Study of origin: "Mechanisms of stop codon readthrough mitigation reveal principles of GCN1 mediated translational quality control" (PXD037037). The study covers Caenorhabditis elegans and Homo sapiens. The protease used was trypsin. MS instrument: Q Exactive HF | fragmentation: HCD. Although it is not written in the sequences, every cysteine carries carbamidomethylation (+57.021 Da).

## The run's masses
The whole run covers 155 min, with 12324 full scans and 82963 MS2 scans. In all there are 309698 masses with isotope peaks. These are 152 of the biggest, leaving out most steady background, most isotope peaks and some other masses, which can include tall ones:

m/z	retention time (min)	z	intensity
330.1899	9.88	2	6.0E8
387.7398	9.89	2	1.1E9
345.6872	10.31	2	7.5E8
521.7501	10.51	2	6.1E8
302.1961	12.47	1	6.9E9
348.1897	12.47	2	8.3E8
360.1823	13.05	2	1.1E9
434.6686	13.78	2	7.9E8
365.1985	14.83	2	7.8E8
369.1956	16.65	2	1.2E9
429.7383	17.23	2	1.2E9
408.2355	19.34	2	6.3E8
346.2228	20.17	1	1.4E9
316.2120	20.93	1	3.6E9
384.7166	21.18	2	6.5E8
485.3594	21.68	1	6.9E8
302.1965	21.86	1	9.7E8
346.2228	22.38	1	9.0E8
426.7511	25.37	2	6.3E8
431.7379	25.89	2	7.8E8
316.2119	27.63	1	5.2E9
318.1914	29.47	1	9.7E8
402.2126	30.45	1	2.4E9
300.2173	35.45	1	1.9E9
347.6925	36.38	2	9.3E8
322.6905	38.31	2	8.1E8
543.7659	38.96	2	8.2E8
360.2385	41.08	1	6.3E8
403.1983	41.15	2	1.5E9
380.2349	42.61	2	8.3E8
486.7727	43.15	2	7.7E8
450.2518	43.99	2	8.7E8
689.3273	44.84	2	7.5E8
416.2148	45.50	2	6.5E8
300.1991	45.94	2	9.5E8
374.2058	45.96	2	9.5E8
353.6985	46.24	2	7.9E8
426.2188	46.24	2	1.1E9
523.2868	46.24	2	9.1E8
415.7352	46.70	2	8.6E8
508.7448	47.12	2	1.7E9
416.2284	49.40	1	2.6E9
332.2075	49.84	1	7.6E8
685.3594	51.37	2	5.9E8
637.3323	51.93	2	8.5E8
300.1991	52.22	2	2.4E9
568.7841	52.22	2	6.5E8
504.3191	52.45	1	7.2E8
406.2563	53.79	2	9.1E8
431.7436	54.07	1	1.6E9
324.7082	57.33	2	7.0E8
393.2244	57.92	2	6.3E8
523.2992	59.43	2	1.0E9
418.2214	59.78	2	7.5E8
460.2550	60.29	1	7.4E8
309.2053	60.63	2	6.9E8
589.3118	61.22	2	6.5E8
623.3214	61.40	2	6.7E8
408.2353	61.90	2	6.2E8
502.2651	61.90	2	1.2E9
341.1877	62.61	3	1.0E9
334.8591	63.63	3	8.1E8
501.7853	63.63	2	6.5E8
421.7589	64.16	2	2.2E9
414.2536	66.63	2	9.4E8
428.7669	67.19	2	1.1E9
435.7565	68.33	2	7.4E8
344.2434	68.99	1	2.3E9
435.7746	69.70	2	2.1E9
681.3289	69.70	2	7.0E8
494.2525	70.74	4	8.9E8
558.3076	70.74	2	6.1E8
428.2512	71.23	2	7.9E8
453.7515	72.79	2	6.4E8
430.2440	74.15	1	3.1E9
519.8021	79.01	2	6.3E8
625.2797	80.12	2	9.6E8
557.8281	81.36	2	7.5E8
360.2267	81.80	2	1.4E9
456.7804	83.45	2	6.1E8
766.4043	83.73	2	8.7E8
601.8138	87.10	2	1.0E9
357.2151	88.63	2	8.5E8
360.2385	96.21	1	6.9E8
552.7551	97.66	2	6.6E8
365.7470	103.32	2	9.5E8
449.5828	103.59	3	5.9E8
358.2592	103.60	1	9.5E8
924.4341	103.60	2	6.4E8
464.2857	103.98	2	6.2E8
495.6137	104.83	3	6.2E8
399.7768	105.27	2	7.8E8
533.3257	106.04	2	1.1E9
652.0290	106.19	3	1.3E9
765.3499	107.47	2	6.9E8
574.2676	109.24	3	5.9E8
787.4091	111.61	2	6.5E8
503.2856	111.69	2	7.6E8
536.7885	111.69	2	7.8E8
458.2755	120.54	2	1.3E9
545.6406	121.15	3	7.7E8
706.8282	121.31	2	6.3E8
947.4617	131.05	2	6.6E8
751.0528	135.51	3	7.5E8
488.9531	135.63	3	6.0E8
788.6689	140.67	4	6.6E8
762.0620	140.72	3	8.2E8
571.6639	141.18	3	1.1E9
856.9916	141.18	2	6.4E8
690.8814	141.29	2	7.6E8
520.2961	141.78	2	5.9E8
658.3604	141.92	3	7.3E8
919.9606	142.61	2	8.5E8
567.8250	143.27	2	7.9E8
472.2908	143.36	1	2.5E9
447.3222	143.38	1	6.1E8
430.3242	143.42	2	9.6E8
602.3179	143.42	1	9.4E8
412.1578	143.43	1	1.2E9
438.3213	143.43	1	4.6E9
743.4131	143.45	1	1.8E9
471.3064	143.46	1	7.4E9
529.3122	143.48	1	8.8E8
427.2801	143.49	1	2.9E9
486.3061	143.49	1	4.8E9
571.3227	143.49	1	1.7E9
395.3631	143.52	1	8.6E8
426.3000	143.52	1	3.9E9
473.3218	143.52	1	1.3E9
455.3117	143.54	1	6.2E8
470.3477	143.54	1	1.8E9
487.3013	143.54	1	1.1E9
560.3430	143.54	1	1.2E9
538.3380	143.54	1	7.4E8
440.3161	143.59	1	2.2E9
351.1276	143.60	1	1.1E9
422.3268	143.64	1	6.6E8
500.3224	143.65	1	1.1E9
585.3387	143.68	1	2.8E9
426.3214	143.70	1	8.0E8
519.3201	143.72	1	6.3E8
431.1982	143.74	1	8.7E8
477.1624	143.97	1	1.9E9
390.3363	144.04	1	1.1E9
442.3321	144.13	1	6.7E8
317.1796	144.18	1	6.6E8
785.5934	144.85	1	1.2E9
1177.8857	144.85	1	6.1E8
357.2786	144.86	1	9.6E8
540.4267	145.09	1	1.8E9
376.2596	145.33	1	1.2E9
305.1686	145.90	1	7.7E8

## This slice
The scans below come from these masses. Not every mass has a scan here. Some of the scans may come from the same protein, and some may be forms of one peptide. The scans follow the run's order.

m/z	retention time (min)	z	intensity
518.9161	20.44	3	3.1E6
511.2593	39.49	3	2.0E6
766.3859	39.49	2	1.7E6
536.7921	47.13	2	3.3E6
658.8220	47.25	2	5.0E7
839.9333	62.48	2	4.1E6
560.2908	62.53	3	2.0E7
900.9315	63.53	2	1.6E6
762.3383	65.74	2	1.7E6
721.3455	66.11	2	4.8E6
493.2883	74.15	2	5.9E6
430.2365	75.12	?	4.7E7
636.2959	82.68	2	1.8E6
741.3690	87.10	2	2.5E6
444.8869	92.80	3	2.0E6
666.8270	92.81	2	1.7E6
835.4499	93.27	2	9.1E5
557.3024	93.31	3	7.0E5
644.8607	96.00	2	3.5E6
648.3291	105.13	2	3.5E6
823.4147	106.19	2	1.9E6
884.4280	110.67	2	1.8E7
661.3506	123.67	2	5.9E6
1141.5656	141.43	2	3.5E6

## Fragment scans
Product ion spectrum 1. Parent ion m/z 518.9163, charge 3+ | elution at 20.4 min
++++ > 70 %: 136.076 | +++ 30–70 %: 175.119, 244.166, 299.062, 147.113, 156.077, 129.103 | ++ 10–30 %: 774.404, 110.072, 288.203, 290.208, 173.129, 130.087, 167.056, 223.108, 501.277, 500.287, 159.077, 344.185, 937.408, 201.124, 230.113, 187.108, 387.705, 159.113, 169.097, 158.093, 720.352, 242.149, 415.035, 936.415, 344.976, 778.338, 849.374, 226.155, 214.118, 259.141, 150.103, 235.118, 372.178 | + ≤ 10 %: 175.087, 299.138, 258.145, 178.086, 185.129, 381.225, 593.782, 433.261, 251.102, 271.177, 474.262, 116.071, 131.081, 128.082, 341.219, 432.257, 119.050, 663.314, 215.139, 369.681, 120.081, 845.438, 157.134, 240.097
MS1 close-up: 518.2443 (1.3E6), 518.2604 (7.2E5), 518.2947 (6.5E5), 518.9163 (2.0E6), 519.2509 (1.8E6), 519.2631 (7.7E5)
First choice: YSTQETAPHRVEH
P(correct): 0.55
From: Integrin alpha ina-1 (ina-1, Q03600), if the peptide is right
Peak labels:
* 156.077 = y1
* 774.404 = y6
* 387.705 = y6(2+)
* 845.438 = y7
* 251.102 = b2
* 593.782 = y10-NH3(2+)
* 223.108 = a2
* 110.072 = imm(H)
* 136.076 = imm(Y)

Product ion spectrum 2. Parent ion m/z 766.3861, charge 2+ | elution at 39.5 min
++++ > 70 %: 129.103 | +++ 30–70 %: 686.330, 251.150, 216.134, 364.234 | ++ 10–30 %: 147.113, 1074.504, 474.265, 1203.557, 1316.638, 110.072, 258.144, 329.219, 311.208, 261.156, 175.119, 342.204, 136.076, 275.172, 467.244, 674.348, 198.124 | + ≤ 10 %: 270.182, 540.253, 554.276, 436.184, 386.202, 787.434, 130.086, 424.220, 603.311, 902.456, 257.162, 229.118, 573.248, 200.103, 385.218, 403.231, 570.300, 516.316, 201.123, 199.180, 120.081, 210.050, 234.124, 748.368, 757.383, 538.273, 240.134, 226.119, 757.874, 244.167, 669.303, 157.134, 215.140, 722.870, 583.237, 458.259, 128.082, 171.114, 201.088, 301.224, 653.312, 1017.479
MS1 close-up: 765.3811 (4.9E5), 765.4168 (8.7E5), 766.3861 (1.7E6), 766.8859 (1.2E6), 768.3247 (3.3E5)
First choice: SKLEGDDLAEAQQK
P(correct): 0.99
From: Putative H/ACA ribonucleoprotein complex subunit 4 (dkc-1, O17919)
Peak labels:
* 147.113 = y1
* 275.172 = y2
* 403.231 = y3
* 474.265 = y4
* 603.311 = y5
* 674.348 = y6
* 787.434 = y7
* 902.456 = y8
* 1017.479 = y9
* 1074.504 = y10
* 1203.557 = y11
* 1316.638 = y12
* 722.870 = y13(2+)
* 216.134 = b2
* 329.219 = b3
* 458.259 = b4
* 129.103 = y1-H2O
* 130.086 = y1-NH3
* 257.162 = y2-H2O
* 258.144 = y2-NH3
* 386.202 = y3-NH3
* 385.218 = y7-H2O(2+)
* 198.124 = b2-H2O
* 311.208 = b3-H2O
* 301.224 = a3
* 757.383 = parent-H2O(2+)
* 757.874 = parent-NH3(2+)

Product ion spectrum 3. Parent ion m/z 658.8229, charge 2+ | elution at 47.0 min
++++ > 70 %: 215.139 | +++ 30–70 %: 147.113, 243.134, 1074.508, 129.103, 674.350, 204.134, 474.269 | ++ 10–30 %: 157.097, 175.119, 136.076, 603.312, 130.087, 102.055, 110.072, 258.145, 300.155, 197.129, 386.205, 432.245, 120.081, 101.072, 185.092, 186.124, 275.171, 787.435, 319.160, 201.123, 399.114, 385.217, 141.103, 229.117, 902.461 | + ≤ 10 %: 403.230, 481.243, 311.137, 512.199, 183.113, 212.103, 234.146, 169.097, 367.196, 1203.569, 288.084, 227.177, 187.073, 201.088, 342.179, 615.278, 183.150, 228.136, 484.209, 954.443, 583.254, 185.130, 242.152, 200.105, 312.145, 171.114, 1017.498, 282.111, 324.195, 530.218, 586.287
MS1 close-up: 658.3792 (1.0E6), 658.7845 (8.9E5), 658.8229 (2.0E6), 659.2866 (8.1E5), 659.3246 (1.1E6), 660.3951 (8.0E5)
Compared with scan 2, this peptide measures about 215.13 Da lighter. Shared peaks include scan 2's y4, y5, y6, y7, y8, y9, y10 and y11. Shifted by that mass: that scan's b4 to 243.134 (b2 here).
First choice: LEGDDLAEAQQK
P(correct): 0.99
From: Putative H/ACA ribonucleoprotein complex subunit 4 (dkc-1, O17919)
Peak labels:
* 147.113 = y1
* 275.171 = y2
* 403.230 = y3
* 474.269 = y4
* 603.312 = y5
* 674.350 = y6
* 787.435 = y7
* 902.461 = y8
* 1017.498 = y9
* 1074.508 = y10
* 1203.569 = y11
* 243.134 = b2
* 300.155 = b3
* 530.218 = b5
* 129.103 = y1-H2O
* 130.087 = y1-NH3
* 258.145 = y2-NH3
* 386.205 = y3-NH3
* 586.287 = y5-NH3
* 385.217 = y7-H2O(2+)
* 512.199 = b5-H2O
* 215.139 = a2
* 185.130 = int LA
* 187.073 = int EG
* 200.105 = int AQ
* 201.088 = int AE
* 288.084 = int GDD
* 101.072 = imm(Q)
* 102.055 = imm(E)

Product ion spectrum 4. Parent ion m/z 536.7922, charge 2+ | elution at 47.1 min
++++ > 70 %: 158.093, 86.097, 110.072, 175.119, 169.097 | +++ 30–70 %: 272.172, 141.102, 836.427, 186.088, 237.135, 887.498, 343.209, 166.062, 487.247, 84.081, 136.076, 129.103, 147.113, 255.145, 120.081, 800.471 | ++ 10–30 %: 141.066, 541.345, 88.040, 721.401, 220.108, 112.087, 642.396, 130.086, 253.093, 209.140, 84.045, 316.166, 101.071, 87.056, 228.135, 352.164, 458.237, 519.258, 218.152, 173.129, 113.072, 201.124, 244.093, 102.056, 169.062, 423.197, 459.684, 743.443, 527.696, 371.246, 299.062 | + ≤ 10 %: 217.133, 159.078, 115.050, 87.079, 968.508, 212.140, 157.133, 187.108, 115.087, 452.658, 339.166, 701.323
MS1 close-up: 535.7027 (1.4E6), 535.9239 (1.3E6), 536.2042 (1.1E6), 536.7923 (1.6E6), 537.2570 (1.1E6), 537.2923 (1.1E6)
First choice: NASGTTGLVPR
P(correct): 0.99
From: NCK (Non-Catalytic region of tyrosine Kinase) adaptor protein family (nck-1, Q95PX0)
Peak labels:
* 175.119 = y1
* 272.172 = y2
* 371.246 = y3
* 541.345 = y5
* 642.396 = y6
* 743.443 = y7
* 800.471 = y8
* 887.498 = y9
* 186.088 = b2
* 255.145 = y2-NH3
* 169.062 = b2-NH3
* 87.056 = a1
* 158.093 = a2
* 86.097 = imm(L/I)
* 112.087 = imm(R-NH3)

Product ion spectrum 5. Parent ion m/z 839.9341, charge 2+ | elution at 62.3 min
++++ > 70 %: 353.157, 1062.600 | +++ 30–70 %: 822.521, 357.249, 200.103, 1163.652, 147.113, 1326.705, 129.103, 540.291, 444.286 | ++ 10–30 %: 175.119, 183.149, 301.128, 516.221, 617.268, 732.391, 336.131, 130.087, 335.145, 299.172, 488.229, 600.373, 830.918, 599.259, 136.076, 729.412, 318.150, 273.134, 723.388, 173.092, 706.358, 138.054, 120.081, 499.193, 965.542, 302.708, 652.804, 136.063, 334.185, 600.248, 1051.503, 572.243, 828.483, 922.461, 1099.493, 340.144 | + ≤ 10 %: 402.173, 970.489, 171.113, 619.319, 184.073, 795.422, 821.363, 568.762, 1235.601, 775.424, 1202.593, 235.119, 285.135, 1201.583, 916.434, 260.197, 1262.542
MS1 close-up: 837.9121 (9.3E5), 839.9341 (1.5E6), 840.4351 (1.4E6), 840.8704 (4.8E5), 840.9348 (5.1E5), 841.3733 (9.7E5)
First choice: TNHYTPHVEGVSPLK
P(correct): 0.99
From: Putative H/ACA ribonucleoprotein complex subunit 4 (dkc-1, O17919)
Peak labels:
* 147.113 = y1
* 260.197 = y2
* 357.249 = y3
* 444.286 = y4
* 600.373 = y6
* 729.412 = y7
* 828.483 = y8
* 965.542 = y9
* 1062.600 = y10
* 1163.652 = y11
* 1326.705 = y12
* 732.391 = y13(2+)
* 353.157 = b3
* 516.221 = b4
* 617.268 = b5
* 568.762 = b10(2+)
* 1235.601 = b11
* 129.103 = y1-H2O
* 130.087 = y1-NH3
* 723.388 = y13-H2O(2+)
* 335.145 = b3-H2O
* 336.131 = b3-NH3
* 499.193 = b4-NH3
* 599.259 = b5-H2O
* 600.248 = b5-NH3
* 652.804 = b12-H2O(2+)
* 488.229 = a4
* 830.918 = parent-H2O(2+)
* 235.119 = int PH
* 273.134 = int HY-CO
* 301.128 = int HY
* 334.185 = int PHV
* 619.319 = int PHVEGV
* 136.076 = imm(Y)

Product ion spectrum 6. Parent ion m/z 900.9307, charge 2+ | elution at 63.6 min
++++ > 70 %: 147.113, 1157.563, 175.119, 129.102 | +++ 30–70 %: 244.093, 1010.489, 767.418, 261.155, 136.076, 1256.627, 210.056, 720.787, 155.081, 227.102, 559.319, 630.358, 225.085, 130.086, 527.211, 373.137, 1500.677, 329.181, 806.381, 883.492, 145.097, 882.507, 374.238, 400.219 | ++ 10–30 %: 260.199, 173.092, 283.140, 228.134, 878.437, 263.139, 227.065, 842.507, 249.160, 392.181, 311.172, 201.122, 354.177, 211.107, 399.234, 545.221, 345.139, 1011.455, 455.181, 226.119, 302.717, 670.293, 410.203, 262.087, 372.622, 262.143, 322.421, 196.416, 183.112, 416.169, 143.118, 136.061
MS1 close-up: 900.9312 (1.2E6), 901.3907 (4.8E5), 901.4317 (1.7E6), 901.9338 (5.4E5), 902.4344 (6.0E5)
First choice: ATQDEVFDQHAANLNK
P(correct): 0.99
From: Amphiphysin (amph-1, Q21004)
Peak labels:
* 147.113 = y1
* 261.155 = y2
* 374.238 = y3
* 559.319 = y5
* 630.358 = y6
* 767.418 = y7
* 1010.489 = y9
* 1157.563 = y10
* 1256.627 = y11
* 173.092 = b2
* 416.169 = b4
* 545.221 = b5
* 129.102 = y1-H2O
* 130.086 = y1-NH3
* 878.437 = y8-NH3
* 806.381 = y14-NH3(2+)
* 155.081 = b2-H2O
* 283.140 = b3-H2O
* 527.211 = b5-H2O
* 145.097 = a2
* 345.139 = int TQD
* 373.137 = int QDE

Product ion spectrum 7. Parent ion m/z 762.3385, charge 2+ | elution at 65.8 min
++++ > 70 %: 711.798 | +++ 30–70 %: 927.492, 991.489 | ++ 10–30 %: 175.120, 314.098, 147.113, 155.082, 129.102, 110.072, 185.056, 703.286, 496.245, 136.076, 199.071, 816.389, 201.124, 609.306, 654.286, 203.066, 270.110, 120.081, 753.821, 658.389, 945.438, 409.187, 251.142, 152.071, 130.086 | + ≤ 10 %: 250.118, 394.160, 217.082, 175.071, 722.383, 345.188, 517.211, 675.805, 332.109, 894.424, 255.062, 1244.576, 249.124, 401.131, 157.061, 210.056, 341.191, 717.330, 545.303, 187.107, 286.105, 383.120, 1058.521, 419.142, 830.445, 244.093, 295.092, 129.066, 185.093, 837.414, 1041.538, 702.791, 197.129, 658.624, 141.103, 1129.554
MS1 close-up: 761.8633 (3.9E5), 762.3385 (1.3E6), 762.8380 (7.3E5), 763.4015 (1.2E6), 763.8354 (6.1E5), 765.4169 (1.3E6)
First choice: DSESNPGDLSISM[Oxidation]R
P(correct): 0.99
From: NCK (Non-Catalytic region of tyrosine Kinase) adaptor protein family (nck-1, Q95PX0)
Peak labels:
* 175.120 = y1
* 409.187 = y3
* 609.306 = y5
* 722.383 = y6
* 837.414 = y7
* 894.424 = y8
* 991.489 = y9
* 496.245 = y9(2+)
* 203.066 = b2
* 332.109 = b3
* 419.142 = b4
* 345.188 = y3-CH4SO
* 545.303 = y5-CH4SO
* 658.389 = y6-CH4SO
* 927.492 = y9-CH4SO
* 1041.538 = y10-CH4SO
* 185.056 = b2-H2O
* 314.098 = b3-H2O
* 401.131 = b4-H2O
* 175.071 = a2
* 753.821 = parent-NH3(2+)
* 270.110 = int PGD

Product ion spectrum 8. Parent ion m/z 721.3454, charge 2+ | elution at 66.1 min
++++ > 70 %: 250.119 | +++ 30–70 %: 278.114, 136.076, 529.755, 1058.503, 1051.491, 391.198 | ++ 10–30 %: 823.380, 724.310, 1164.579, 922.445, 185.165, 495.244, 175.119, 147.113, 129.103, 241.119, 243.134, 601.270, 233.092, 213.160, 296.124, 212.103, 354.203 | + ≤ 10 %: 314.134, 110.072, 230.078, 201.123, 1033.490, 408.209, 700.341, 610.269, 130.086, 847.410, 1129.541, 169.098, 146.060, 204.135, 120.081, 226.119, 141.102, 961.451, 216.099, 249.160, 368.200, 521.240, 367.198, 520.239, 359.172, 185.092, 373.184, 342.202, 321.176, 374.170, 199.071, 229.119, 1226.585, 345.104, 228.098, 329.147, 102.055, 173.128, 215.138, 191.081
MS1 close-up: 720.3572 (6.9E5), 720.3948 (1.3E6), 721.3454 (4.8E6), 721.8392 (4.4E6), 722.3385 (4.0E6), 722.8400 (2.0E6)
First choice: NYIEVVNDSSSSK
P(correct): 0.99
From: NCK (Non-Catalytic region of tyrosine Kinase) adaptor protein family (nck-1, Q95PX0)
Peak labels:
* 147.113 = y1
* 321.176 = y3
* 408.209 = y4
* 495.244 = y5
* 610.269 = y6
* 724.310 = y7
* 823.380 = y8
* 922.445 = y9
* 1051.491 = y10
* 1164.579 = y11
* 278.114 = b2
* 391.198 = b3
* 520.239 = b4
* 129.103 = y1-H2O
* 130.086 = y1-NH3
* 373.184 = b3-H2O
* 374.170 = b3-NH3
* 250.119 = a2
* 201.123 = int EV-CO
* 215.138 = int IE-CO
* 229.119 = int EV
* 230.078 = int ND
* 243.134 = int IE
* 329.147 = int VND
* 342.202 = int IEV
* 102.055 = imm(E)
* 136.076 = imm(Y)

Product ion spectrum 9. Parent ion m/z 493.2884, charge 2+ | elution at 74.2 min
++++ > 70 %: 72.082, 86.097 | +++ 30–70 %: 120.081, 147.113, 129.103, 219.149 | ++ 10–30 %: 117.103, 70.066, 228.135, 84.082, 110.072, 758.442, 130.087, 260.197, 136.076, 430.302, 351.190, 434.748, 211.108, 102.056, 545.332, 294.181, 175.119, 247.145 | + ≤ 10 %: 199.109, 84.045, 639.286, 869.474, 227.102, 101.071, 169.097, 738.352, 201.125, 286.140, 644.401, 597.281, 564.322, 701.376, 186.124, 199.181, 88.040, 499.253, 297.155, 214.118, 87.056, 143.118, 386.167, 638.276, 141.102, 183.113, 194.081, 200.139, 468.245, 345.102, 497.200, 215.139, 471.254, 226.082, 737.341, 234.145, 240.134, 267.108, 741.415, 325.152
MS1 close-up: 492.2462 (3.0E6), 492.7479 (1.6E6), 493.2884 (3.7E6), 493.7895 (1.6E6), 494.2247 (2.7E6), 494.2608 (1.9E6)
First choice: VQNVDGLLK
P(correct): 0.99
From: NCK (Non-Catalytic region of tyrosine Kinase) adaptor protein family (nck-1, Q95PX0)
Peak labels:
* 147.113 = y1
* 260.197 = y2
* 430.302 = y4
* 545.332 = y5
* 644.401 = y6
* 758.442 = y7
* 228.135 = b2
* 129.103 = y1-H2O
* 130.087 = y1-NH3
* 741.415 = y7-NH3
* 869.474 = y8-NH3
* 434.748 = y8-H2O(2+)
* 211.108 = b2-NH3
* 325.152 = b3-NH3
* 200.139 = a2
* 186.124 = int NV-CO
* 214.118 = int NV
* 286.140 = int DGL
* 386.167 = int NVDG
* 72.082 = imm(V)
* 84.045 = imm(Q-NH3)
* 84.082 = imm(K-NH3)
* 86.097 = imm(L/I)
* 87.056 = imm(N)
* 88.040 = imm(D)
* 101.071 = imm(Q)

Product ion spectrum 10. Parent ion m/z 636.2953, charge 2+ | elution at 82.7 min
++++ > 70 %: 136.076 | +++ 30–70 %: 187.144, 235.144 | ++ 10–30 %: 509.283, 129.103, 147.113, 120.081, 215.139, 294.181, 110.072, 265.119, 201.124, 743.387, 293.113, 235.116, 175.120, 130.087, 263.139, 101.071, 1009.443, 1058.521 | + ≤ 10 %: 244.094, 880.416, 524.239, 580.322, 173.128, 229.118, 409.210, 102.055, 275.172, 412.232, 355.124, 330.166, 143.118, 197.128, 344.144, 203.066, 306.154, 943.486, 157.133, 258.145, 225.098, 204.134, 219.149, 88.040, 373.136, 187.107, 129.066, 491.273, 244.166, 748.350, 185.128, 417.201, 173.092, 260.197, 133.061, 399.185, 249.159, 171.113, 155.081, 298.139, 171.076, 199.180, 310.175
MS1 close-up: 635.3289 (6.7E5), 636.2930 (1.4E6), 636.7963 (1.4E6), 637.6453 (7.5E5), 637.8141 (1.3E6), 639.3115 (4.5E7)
First choice: VYEDQLDDFK
P(correct): 0.99
From: Alpha-2-macroglobulin RAP C-terminal domain-containing protein (5N226, G5EF26)
Peak labels:
* 147.113 = y1
* 294.181 = y2
* 409.210 = y3
* 524.239 = y4
* 880.416 = y7
* 1009.443 = y8
* 263.139 = b2
* 748.350 = b6
* 129.103 = y1-H2O
* 130.087 = y1-NH3
* 235.144 = a2
* 344.144 = int LDD
* 355.124 = int EDQ-H2O
* 373.136 = int EDQ
* 88.040 = imm(D)
* 101.071 = imm(Q)
* 102.055 = imm(E)
* 120.081 = imm(F)
* 136.076 = imm(Y)

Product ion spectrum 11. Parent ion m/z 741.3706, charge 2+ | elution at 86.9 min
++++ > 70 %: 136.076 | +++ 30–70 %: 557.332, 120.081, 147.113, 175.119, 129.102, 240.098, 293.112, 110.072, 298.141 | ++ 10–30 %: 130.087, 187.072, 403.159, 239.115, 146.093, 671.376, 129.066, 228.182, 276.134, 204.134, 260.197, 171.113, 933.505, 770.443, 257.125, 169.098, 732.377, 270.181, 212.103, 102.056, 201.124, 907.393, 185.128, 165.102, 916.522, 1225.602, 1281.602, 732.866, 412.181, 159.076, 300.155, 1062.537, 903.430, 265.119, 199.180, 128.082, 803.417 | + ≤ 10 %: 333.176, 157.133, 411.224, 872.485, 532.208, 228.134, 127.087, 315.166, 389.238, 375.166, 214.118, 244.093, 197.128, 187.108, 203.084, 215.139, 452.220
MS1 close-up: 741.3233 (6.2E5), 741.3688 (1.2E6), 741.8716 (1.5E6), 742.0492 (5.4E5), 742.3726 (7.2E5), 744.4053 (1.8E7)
First choice: QQYEYVNPAEIK
P(correct): 0.99
From: Integrin alpha ina-1 (ina-1, Q03600)
Peak labels:
* 147.113 = y1
* 260.197 = y2
* 389.238 = y3
* 557.332 = y5
* 671.376 = y6
* 770.443 = y7
* 933.505 = y8
* 1062.537 = y9
* 1225.602 = y10
* 257.125 = b2
* 129.102 = y1-H2O
* 130.087 = y1-NH3
* 239.115 = b2-H2O
* 240.098 = b2-NH3
* 403.159 = b3-NH3
* 532.208 = b4-NH3
* 907.393 = b7-H2O
* 732.866 = parent-NH3(2+)
* 298.141 = int PAE
* 411.224 = int PAEI
* 412.181 = int NPAE
* 102.056 = imm(E)
* 136.076 = imm(Y)

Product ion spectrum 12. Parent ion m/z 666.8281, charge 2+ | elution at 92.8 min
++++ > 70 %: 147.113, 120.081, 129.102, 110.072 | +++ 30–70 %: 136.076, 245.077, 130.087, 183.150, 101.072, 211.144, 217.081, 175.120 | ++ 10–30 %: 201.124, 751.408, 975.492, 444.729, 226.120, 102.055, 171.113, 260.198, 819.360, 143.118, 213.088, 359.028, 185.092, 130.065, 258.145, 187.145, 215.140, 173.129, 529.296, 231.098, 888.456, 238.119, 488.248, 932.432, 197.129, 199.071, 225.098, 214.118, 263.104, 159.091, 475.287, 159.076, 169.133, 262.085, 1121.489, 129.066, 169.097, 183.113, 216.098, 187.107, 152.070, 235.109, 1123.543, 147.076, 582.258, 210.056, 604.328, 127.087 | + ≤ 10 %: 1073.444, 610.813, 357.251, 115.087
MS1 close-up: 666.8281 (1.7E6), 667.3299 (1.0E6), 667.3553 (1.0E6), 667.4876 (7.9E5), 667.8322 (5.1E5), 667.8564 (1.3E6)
First choice: DELSHFESQLK
P(correct): 0.99
From: Alpha-2-macroglobulin RAP C-terminal domain-containing protein (5N226, G5EF26)
Peak labels:
* 147.113 = y1
* 260.198 = y2
* 475.287 = y4
* 604.328 = y5
* 751.408 = y6
* 888.456 = y7
* 444.729 = y7(2+)
* 975.492 = y8
* 488.248 = y8(2+)
* 245.077 = b2
* 582.258 = b5
* 1073.444 = b9
* 129.102 = y1-H2O
* 130.087 = y1-NH3
* 217.081 = a2
* 101.072 = imm(Q)
* 102.055 = imm(E)
* 110.072 = imm(H)
* 120.081 = imm(F)

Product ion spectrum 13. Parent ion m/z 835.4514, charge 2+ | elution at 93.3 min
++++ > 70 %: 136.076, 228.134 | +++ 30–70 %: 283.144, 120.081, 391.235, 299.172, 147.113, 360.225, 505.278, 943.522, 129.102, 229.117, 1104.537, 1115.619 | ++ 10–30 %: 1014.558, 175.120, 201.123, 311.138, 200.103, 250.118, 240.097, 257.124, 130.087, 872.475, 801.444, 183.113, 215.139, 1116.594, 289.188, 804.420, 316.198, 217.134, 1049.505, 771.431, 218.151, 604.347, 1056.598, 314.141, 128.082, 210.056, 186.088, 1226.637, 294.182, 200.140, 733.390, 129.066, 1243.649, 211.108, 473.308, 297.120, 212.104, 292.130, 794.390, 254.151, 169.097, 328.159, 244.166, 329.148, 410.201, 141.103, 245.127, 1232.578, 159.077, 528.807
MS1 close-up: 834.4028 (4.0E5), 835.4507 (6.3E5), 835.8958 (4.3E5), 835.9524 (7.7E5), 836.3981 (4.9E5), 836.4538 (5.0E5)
First choice: LNAQQTAAAEQAIAAAK
P(correct): 0.99
From: Amphiphysin (amph-1, Q21004)
Peak labels:
* 147.113 = y1
* 218.151 = y2
* 289.188 = y3
* 360.225 = y4
* 473.308 = y5
* 801.444 = y8
* 943.522 = y10
* 1014.558 = y11
* 228.134 = b2
* 299.172 = b3
* 129.102 = y1-H2O
* 130.087 = y1-NH3
* 201.123 = y2-NH3
* 1226.637 = y13-NH3
* 211.108 = b2-NH3
* 410.201 = b4-NH3
* 200.140 = a2
* 311.138 = int AEQ-H2O
* 328.159 = int AQQ
* 329.148 = int AEQ

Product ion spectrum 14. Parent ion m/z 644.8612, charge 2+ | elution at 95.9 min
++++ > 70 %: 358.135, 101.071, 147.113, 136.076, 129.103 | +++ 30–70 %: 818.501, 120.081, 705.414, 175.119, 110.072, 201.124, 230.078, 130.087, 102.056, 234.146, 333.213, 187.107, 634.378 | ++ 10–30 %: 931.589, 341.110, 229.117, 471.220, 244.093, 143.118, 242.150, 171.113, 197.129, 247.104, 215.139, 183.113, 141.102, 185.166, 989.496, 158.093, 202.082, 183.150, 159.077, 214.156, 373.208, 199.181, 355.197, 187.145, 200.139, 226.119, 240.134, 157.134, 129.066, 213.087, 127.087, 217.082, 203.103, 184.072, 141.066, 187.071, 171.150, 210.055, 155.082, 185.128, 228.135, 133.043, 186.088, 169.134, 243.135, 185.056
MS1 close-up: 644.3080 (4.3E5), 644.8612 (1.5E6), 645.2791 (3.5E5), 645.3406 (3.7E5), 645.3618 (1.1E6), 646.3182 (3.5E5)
First choice: NDQLLASTIVSK
P(correct): 0.99
From: Integrin alpha ina-1 (ina-1, Q03600)
Peak labels:
* 147.113 = y1
* 234.146 = y2
* 333.213 = y3
* 634.378 = y6
* 705.414 = y7
* 818.501 = y8
* 931.589 = y9
* 230.078 = b2
* 358.135 = b3
* 471.220 = b4
* 129.103 = y1-H2O
* 130.087 = y1-NH3
* 341.110 = b3-NH3
* 202.082 = a2
* 373.208 = int LAST
* 101.071 = imm(Q)

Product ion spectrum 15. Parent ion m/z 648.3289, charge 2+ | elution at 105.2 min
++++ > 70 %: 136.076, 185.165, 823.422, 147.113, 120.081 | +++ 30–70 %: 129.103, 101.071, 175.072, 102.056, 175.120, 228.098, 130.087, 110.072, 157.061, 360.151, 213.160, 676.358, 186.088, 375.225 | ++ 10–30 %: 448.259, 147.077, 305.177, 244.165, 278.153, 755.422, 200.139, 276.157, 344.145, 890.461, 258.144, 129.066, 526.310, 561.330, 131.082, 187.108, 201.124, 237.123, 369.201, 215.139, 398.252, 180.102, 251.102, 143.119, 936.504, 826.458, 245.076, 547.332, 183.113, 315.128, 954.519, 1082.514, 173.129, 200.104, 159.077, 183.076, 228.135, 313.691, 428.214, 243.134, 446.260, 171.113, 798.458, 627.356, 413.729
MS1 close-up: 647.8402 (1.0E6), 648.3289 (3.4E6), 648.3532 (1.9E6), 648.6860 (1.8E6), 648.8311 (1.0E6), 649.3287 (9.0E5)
First choice: SSANIFDSVVEK
P(correct): 0.99
From: Integrin alpha ina-1 (ina-1, Q03600)
Peak labels:
* 147.113 = y1
* 276.157 = y2
* 375.225 = y3
* 561.330 = y5
* 676.358 = y6
* 823.422 = y7
* 936.504 = y8
* 175.072 = b2
* 360.151 = b4
* 129.103 = y1-H2O
* 130.087 = y1-NH3
* 258.144 = y2-H2O
* 157.061 = b2-H2O
* 228.098 = b3-H2O
* 147.077 = a2
* 102.056 = imm(E)
* 120.081 = imm(F)

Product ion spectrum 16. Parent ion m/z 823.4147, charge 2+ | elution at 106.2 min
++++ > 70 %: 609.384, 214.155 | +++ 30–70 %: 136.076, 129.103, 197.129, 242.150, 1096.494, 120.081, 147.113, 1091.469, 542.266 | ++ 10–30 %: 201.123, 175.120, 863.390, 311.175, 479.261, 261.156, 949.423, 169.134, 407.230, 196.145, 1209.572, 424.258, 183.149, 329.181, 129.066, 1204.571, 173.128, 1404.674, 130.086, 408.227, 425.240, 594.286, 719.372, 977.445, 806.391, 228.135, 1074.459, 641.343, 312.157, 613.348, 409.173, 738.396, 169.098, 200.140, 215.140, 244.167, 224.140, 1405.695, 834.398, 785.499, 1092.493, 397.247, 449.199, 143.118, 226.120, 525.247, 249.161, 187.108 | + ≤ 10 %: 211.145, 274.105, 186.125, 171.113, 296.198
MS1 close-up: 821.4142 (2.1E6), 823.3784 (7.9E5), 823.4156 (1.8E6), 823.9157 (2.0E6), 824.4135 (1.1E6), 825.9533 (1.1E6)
First choice: QISLINNGPDDAFNK
P(correct): 0.99
From: mitogen-activated protein kinase kinase (sek-3, Q8MPS3)
Peak labels:
* 147.113 = y1
* 261.156 = y2
* 408.227 = y3
* 479.261 = y4
* 594.286 = y5
* 863.390 = y8
* 1091.469 = y10
* 1404.674 = y13
* 242.150 = b2
* 329.181 = b3
* 129.103 = y1-H2O
* 130.086 = y1-NH3
* 1074.459 = y10-NH3
* 224.140 = b2-H2O
* 311.175 = b3-H2O
* 312.157 = b3-NH3
* 424.258 = b4-H2O
* 425.240 = b4-NH3
* 214.155 = a2
* 120.081 = imm(F)

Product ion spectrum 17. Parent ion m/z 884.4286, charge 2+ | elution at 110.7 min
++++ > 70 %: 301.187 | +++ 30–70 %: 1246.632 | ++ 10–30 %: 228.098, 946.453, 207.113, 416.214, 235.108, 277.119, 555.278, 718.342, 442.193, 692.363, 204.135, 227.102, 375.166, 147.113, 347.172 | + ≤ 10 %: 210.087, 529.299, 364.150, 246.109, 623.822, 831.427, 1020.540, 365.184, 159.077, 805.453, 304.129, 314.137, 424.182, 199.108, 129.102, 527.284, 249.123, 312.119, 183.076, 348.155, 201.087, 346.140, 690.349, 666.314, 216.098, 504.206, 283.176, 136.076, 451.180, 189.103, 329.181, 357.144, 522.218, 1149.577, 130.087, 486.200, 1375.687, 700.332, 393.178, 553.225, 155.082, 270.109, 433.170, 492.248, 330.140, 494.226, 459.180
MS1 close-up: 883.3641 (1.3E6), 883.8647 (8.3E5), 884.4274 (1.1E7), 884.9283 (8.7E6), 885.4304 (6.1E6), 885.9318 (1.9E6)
First choice: ASSFEPESQLYIDPGK
P(correct): 0.99
From: Probable H/ACA ribonucleoprotein complex subunit 1-like protein (garr-1, Q9TYK1)
Peak labels:
* 147.113 = y1
* 204.135 = y2
* 301.187 = y3
* 416.214 = y4
* 529.299 = y5
* 692.363 = y6
* 805.453 = y7
* 1020.540 = y9
* 1149.577 = y10
* 1246.632 = y11
* 623.822 = y11(2+)
* 1375.687 = y12
* 159.077 = b2
* 246.109 = b3
* 393.178 = b4
* 522.218 = b5
* 129.102 = y1-H2O
* 130.087 = y1-NH3
* 283.176 = y3-H2O
* 228.098 = b3-H2O
* 375.166 = b4-H2O
* 504.206 = b5-H2O
* 365.184 = a4
* 494.226 = a5
* 155.082 = int PG
* 199.108 = int EP-CO
* 207.113 = int SF-CO
* 216.098 = int SQ
* 227.102 = int EP
* 235.108 = int SF
* 249.123 = int FE-CO
* 270.109 = int DPG
* 277.119 = int FE
* 314.137 = int PES
* 329.181 = int SQL
* 346.140 = int SFE-H2O
* 364.150 = int SFE
* 442.193 = int PESQ
* 451.180 = int SSFE
* 492.248 = int SQLY
* 555.278 = int PESQL
* 718.342 = int PESQLY
* 136.076 = imm(Y)

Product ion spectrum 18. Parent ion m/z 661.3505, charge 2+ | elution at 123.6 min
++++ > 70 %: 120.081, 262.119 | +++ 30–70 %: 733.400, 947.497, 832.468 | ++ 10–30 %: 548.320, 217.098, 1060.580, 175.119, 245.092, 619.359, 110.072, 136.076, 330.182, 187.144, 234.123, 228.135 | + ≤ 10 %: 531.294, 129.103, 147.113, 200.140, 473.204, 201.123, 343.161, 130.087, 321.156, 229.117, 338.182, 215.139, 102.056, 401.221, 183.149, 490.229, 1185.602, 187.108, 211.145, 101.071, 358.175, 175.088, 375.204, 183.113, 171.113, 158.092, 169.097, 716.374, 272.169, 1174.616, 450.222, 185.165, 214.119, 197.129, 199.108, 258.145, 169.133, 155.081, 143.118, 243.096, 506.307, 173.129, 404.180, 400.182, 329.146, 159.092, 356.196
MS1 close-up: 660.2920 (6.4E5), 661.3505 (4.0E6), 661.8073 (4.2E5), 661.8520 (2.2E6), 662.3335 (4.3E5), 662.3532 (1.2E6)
First choice: FNLDVNAPIYR
P(correct): 0.99
From: Integrin alpha ina-1 (ina-1, Q03600)
Peak labels:
* 175.119 = y1
* 338.182 = y2
* 548.320 = y4
* 619.359 = y5
* 733.400 = y6
* 832.468 = y7
* 947.497 = y8
* 1060.580 = y9
* 1174.616 = y10
* 262.119 = b2
* 375.204 = b3
* 490.229 = b4
* 158.092 = y1-NH3
* 321.156 = y2-NH3
* 531.294 = y4-NH3
* 716.374 = y6-NH3
* 245.092 = b2-NH3
* 358.175 = b3-NH3
* 473.204 = b4-NH3
* 234.123 = a2
* 169.097 = int AP
* 183.149 = int PI-CO
* 200.140 = int NL-CO
* 201.123 = int LD-CO
* 211.145 = int PI
* 214.119 = int VN
* 228.135 = int NL
* 229.117 = int LD
* 329.146 = int DVN
* 343.161 = int NLD
* 400.182 = int DVNA
* 120.081 = imm(F)
* 136.076 = imm(Y)

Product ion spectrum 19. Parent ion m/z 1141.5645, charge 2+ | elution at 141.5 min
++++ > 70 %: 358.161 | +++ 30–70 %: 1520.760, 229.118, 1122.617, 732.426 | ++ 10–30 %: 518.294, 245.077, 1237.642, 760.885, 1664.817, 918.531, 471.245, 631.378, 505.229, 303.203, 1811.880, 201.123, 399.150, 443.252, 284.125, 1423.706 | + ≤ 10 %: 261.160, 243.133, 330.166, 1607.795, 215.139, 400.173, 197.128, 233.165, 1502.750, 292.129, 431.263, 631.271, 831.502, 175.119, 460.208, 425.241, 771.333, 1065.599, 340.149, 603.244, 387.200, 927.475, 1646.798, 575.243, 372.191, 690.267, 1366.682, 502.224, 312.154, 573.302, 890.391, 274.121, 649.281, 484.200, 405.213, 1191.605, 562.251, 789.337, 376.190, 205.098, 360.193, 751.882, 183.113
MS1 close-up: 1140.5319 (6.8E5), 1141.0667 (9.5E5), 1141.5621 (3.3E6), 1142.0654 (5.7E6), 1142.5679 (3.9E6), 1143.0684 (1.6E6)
First choice: IDEIFGSPGEN[Deamidated]GFSVTLSQGVK
P(correct): 0.99
From: Probable H/ACA ribonucleoprotein complex subunit 1-like protein (garr-1, Q9TYK1)
Peak labels:
* 303.203 = y3
* 431.263 = y4
* 518.294 = y5
* 631.378 = y6
* 732.426 = y7
* 831.502 = y8
* 918.531 = y9
* 1065.599 = y10
* 1122.617 = y11
* 1237.642 = y12
* 1366.682 = y13
* 1423.706 = y14
* 1520.760 = y15
* 760.885 = y15(2+)
* 1607.795 = y16
* 1664.817 = y17
* 1811.880 = y18
* 229.118 = b2
* 358.161 = b3
* 471.245 = b4
* 1502.750 = y15-H2O
* 751.882 = y15-H2O(2+)
* 1646.798 = y17-H2O
* 340.149 = b3-H2O
* 201.123 = a2
* 330.166 = a3
* 443.252 = a4
* 197.128 = int TL-H2O
* 205.098 = int FG
* 215.139 = int TL
* 233.165 = int IF-CO
* 243.133 = int EI
* 245.077 = int DE
* 261.160 = int IF
* 274.121 = int FGS-H2O
* 284.125 = int PGE
* 292.129 = int FGS
* 372.191 = int SQGV
* 399.150 = int PGEN[Deamidated]
* 405.213 = int IFGS
* 505.229 = int DEIF
* 603.244 = int PGEN[Deamidated]GF

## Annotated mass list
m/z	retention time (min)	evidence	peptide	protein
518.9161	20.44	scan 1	YSTQETAPHRVEH (uncertain)	ina-1, if the peptide is right
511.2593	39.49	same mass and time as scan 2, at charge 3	SKLEGDDLAEAQQK	dkc-1
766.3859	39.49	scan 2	SKLEGDDLAEAQQK	dkc-1
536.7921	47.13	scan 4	NASGTTGLVPR	nck-1
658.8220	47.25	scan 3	LEGDDLAEAQQK	dkc-1
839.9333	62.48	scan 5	TNHYTPHVEGVSPLK	dkc-1
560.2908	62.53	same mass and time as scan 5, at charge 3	TNHYTPHVEGVSPLK	dkc-1
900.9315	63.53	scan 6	ATQDEVFDQHAANLNK	amph-1
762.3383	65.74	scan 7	DSESNPGDLSISM[Oxidation]R	nck-1
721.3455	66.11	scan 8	NYIEVVNDSSSSK	nck-1
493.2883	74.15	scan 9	VQNVDGLLK	nck-1
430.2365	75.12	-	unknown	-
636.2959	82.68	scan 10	VYEDQLDDFK	5N226
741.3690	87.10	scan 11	QQYEYVNPAEIK	ina-1
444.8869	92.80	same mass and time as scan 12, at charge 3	DELSHFESQLK	5N226
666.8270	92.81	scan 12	DELSHFESQLK	5N226
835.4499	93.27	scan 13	LNAQQTAAAEQAIAAAK	amph-1
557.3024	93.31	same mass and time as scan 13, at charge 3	LNAQQTAAAEQAIAAAK	amph-1
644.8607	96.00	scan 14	NDQLLASTIVSK	ina-1
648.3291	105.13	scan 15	SSANIFDSVVEK	ina-1
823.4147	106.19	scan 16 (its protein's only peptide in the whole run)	QISLINNGPDDAFNK	sek-3 (rests on one peptide)
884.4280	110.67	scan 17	ASSFEPESQLYIDPGK	garr-1
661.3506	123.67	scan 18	FNLDVNAPIYR	ina-1
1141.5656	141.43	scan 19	IDEIFGSPGEN[Deamidated]GFSVTLSQGVK	garr-1

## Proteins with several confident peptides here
- Scans 2, 3 and 5: 3 peptides of Putative H/ACA ribonucleoprotein complex subunit 4 (dkc-1, O17919). These scans cover residues 8-21 and 54-68 of its 445 residues.
- Scans 4, 7, 8 and 9: 4 peptides of NCK (Non-Catalytic region of tyrosine Kinase) adaptor protein family (nck-1, Q95PX0). These scans cover residues 257-280, 329-342 and 352-360 of its 397 residues.
- Scans 6 and 13: 2 peptides of Amphiphysin (amph-1, Q21004). These scans cover residues 29-44 and 337-353 of its 461 residues.
- Scans 10 and 12: 2 peptides of Alpha-2-macroglobulin RAP C-terminal domain-containing protein (5N226, G5EF26). These scans cover residues 161-170 and 246-256 of its 316 residues.
- Scans 11, 14, 15 and 18: 4 peptides of Integrin alpha ina-1 (ina-1, Q03600). These scans cover residues 20-30, 121-132, 224-235 and 912-923 of its 1139 residues. Scan 1 may belong here too.
- Scans 17 and 19: 2 peptides of Probable H/ACA ribonucleoprotein complex subunit 1-like protein (garr-1, Q9TYK1). These scans cover residues 101-138 of its 244 residues.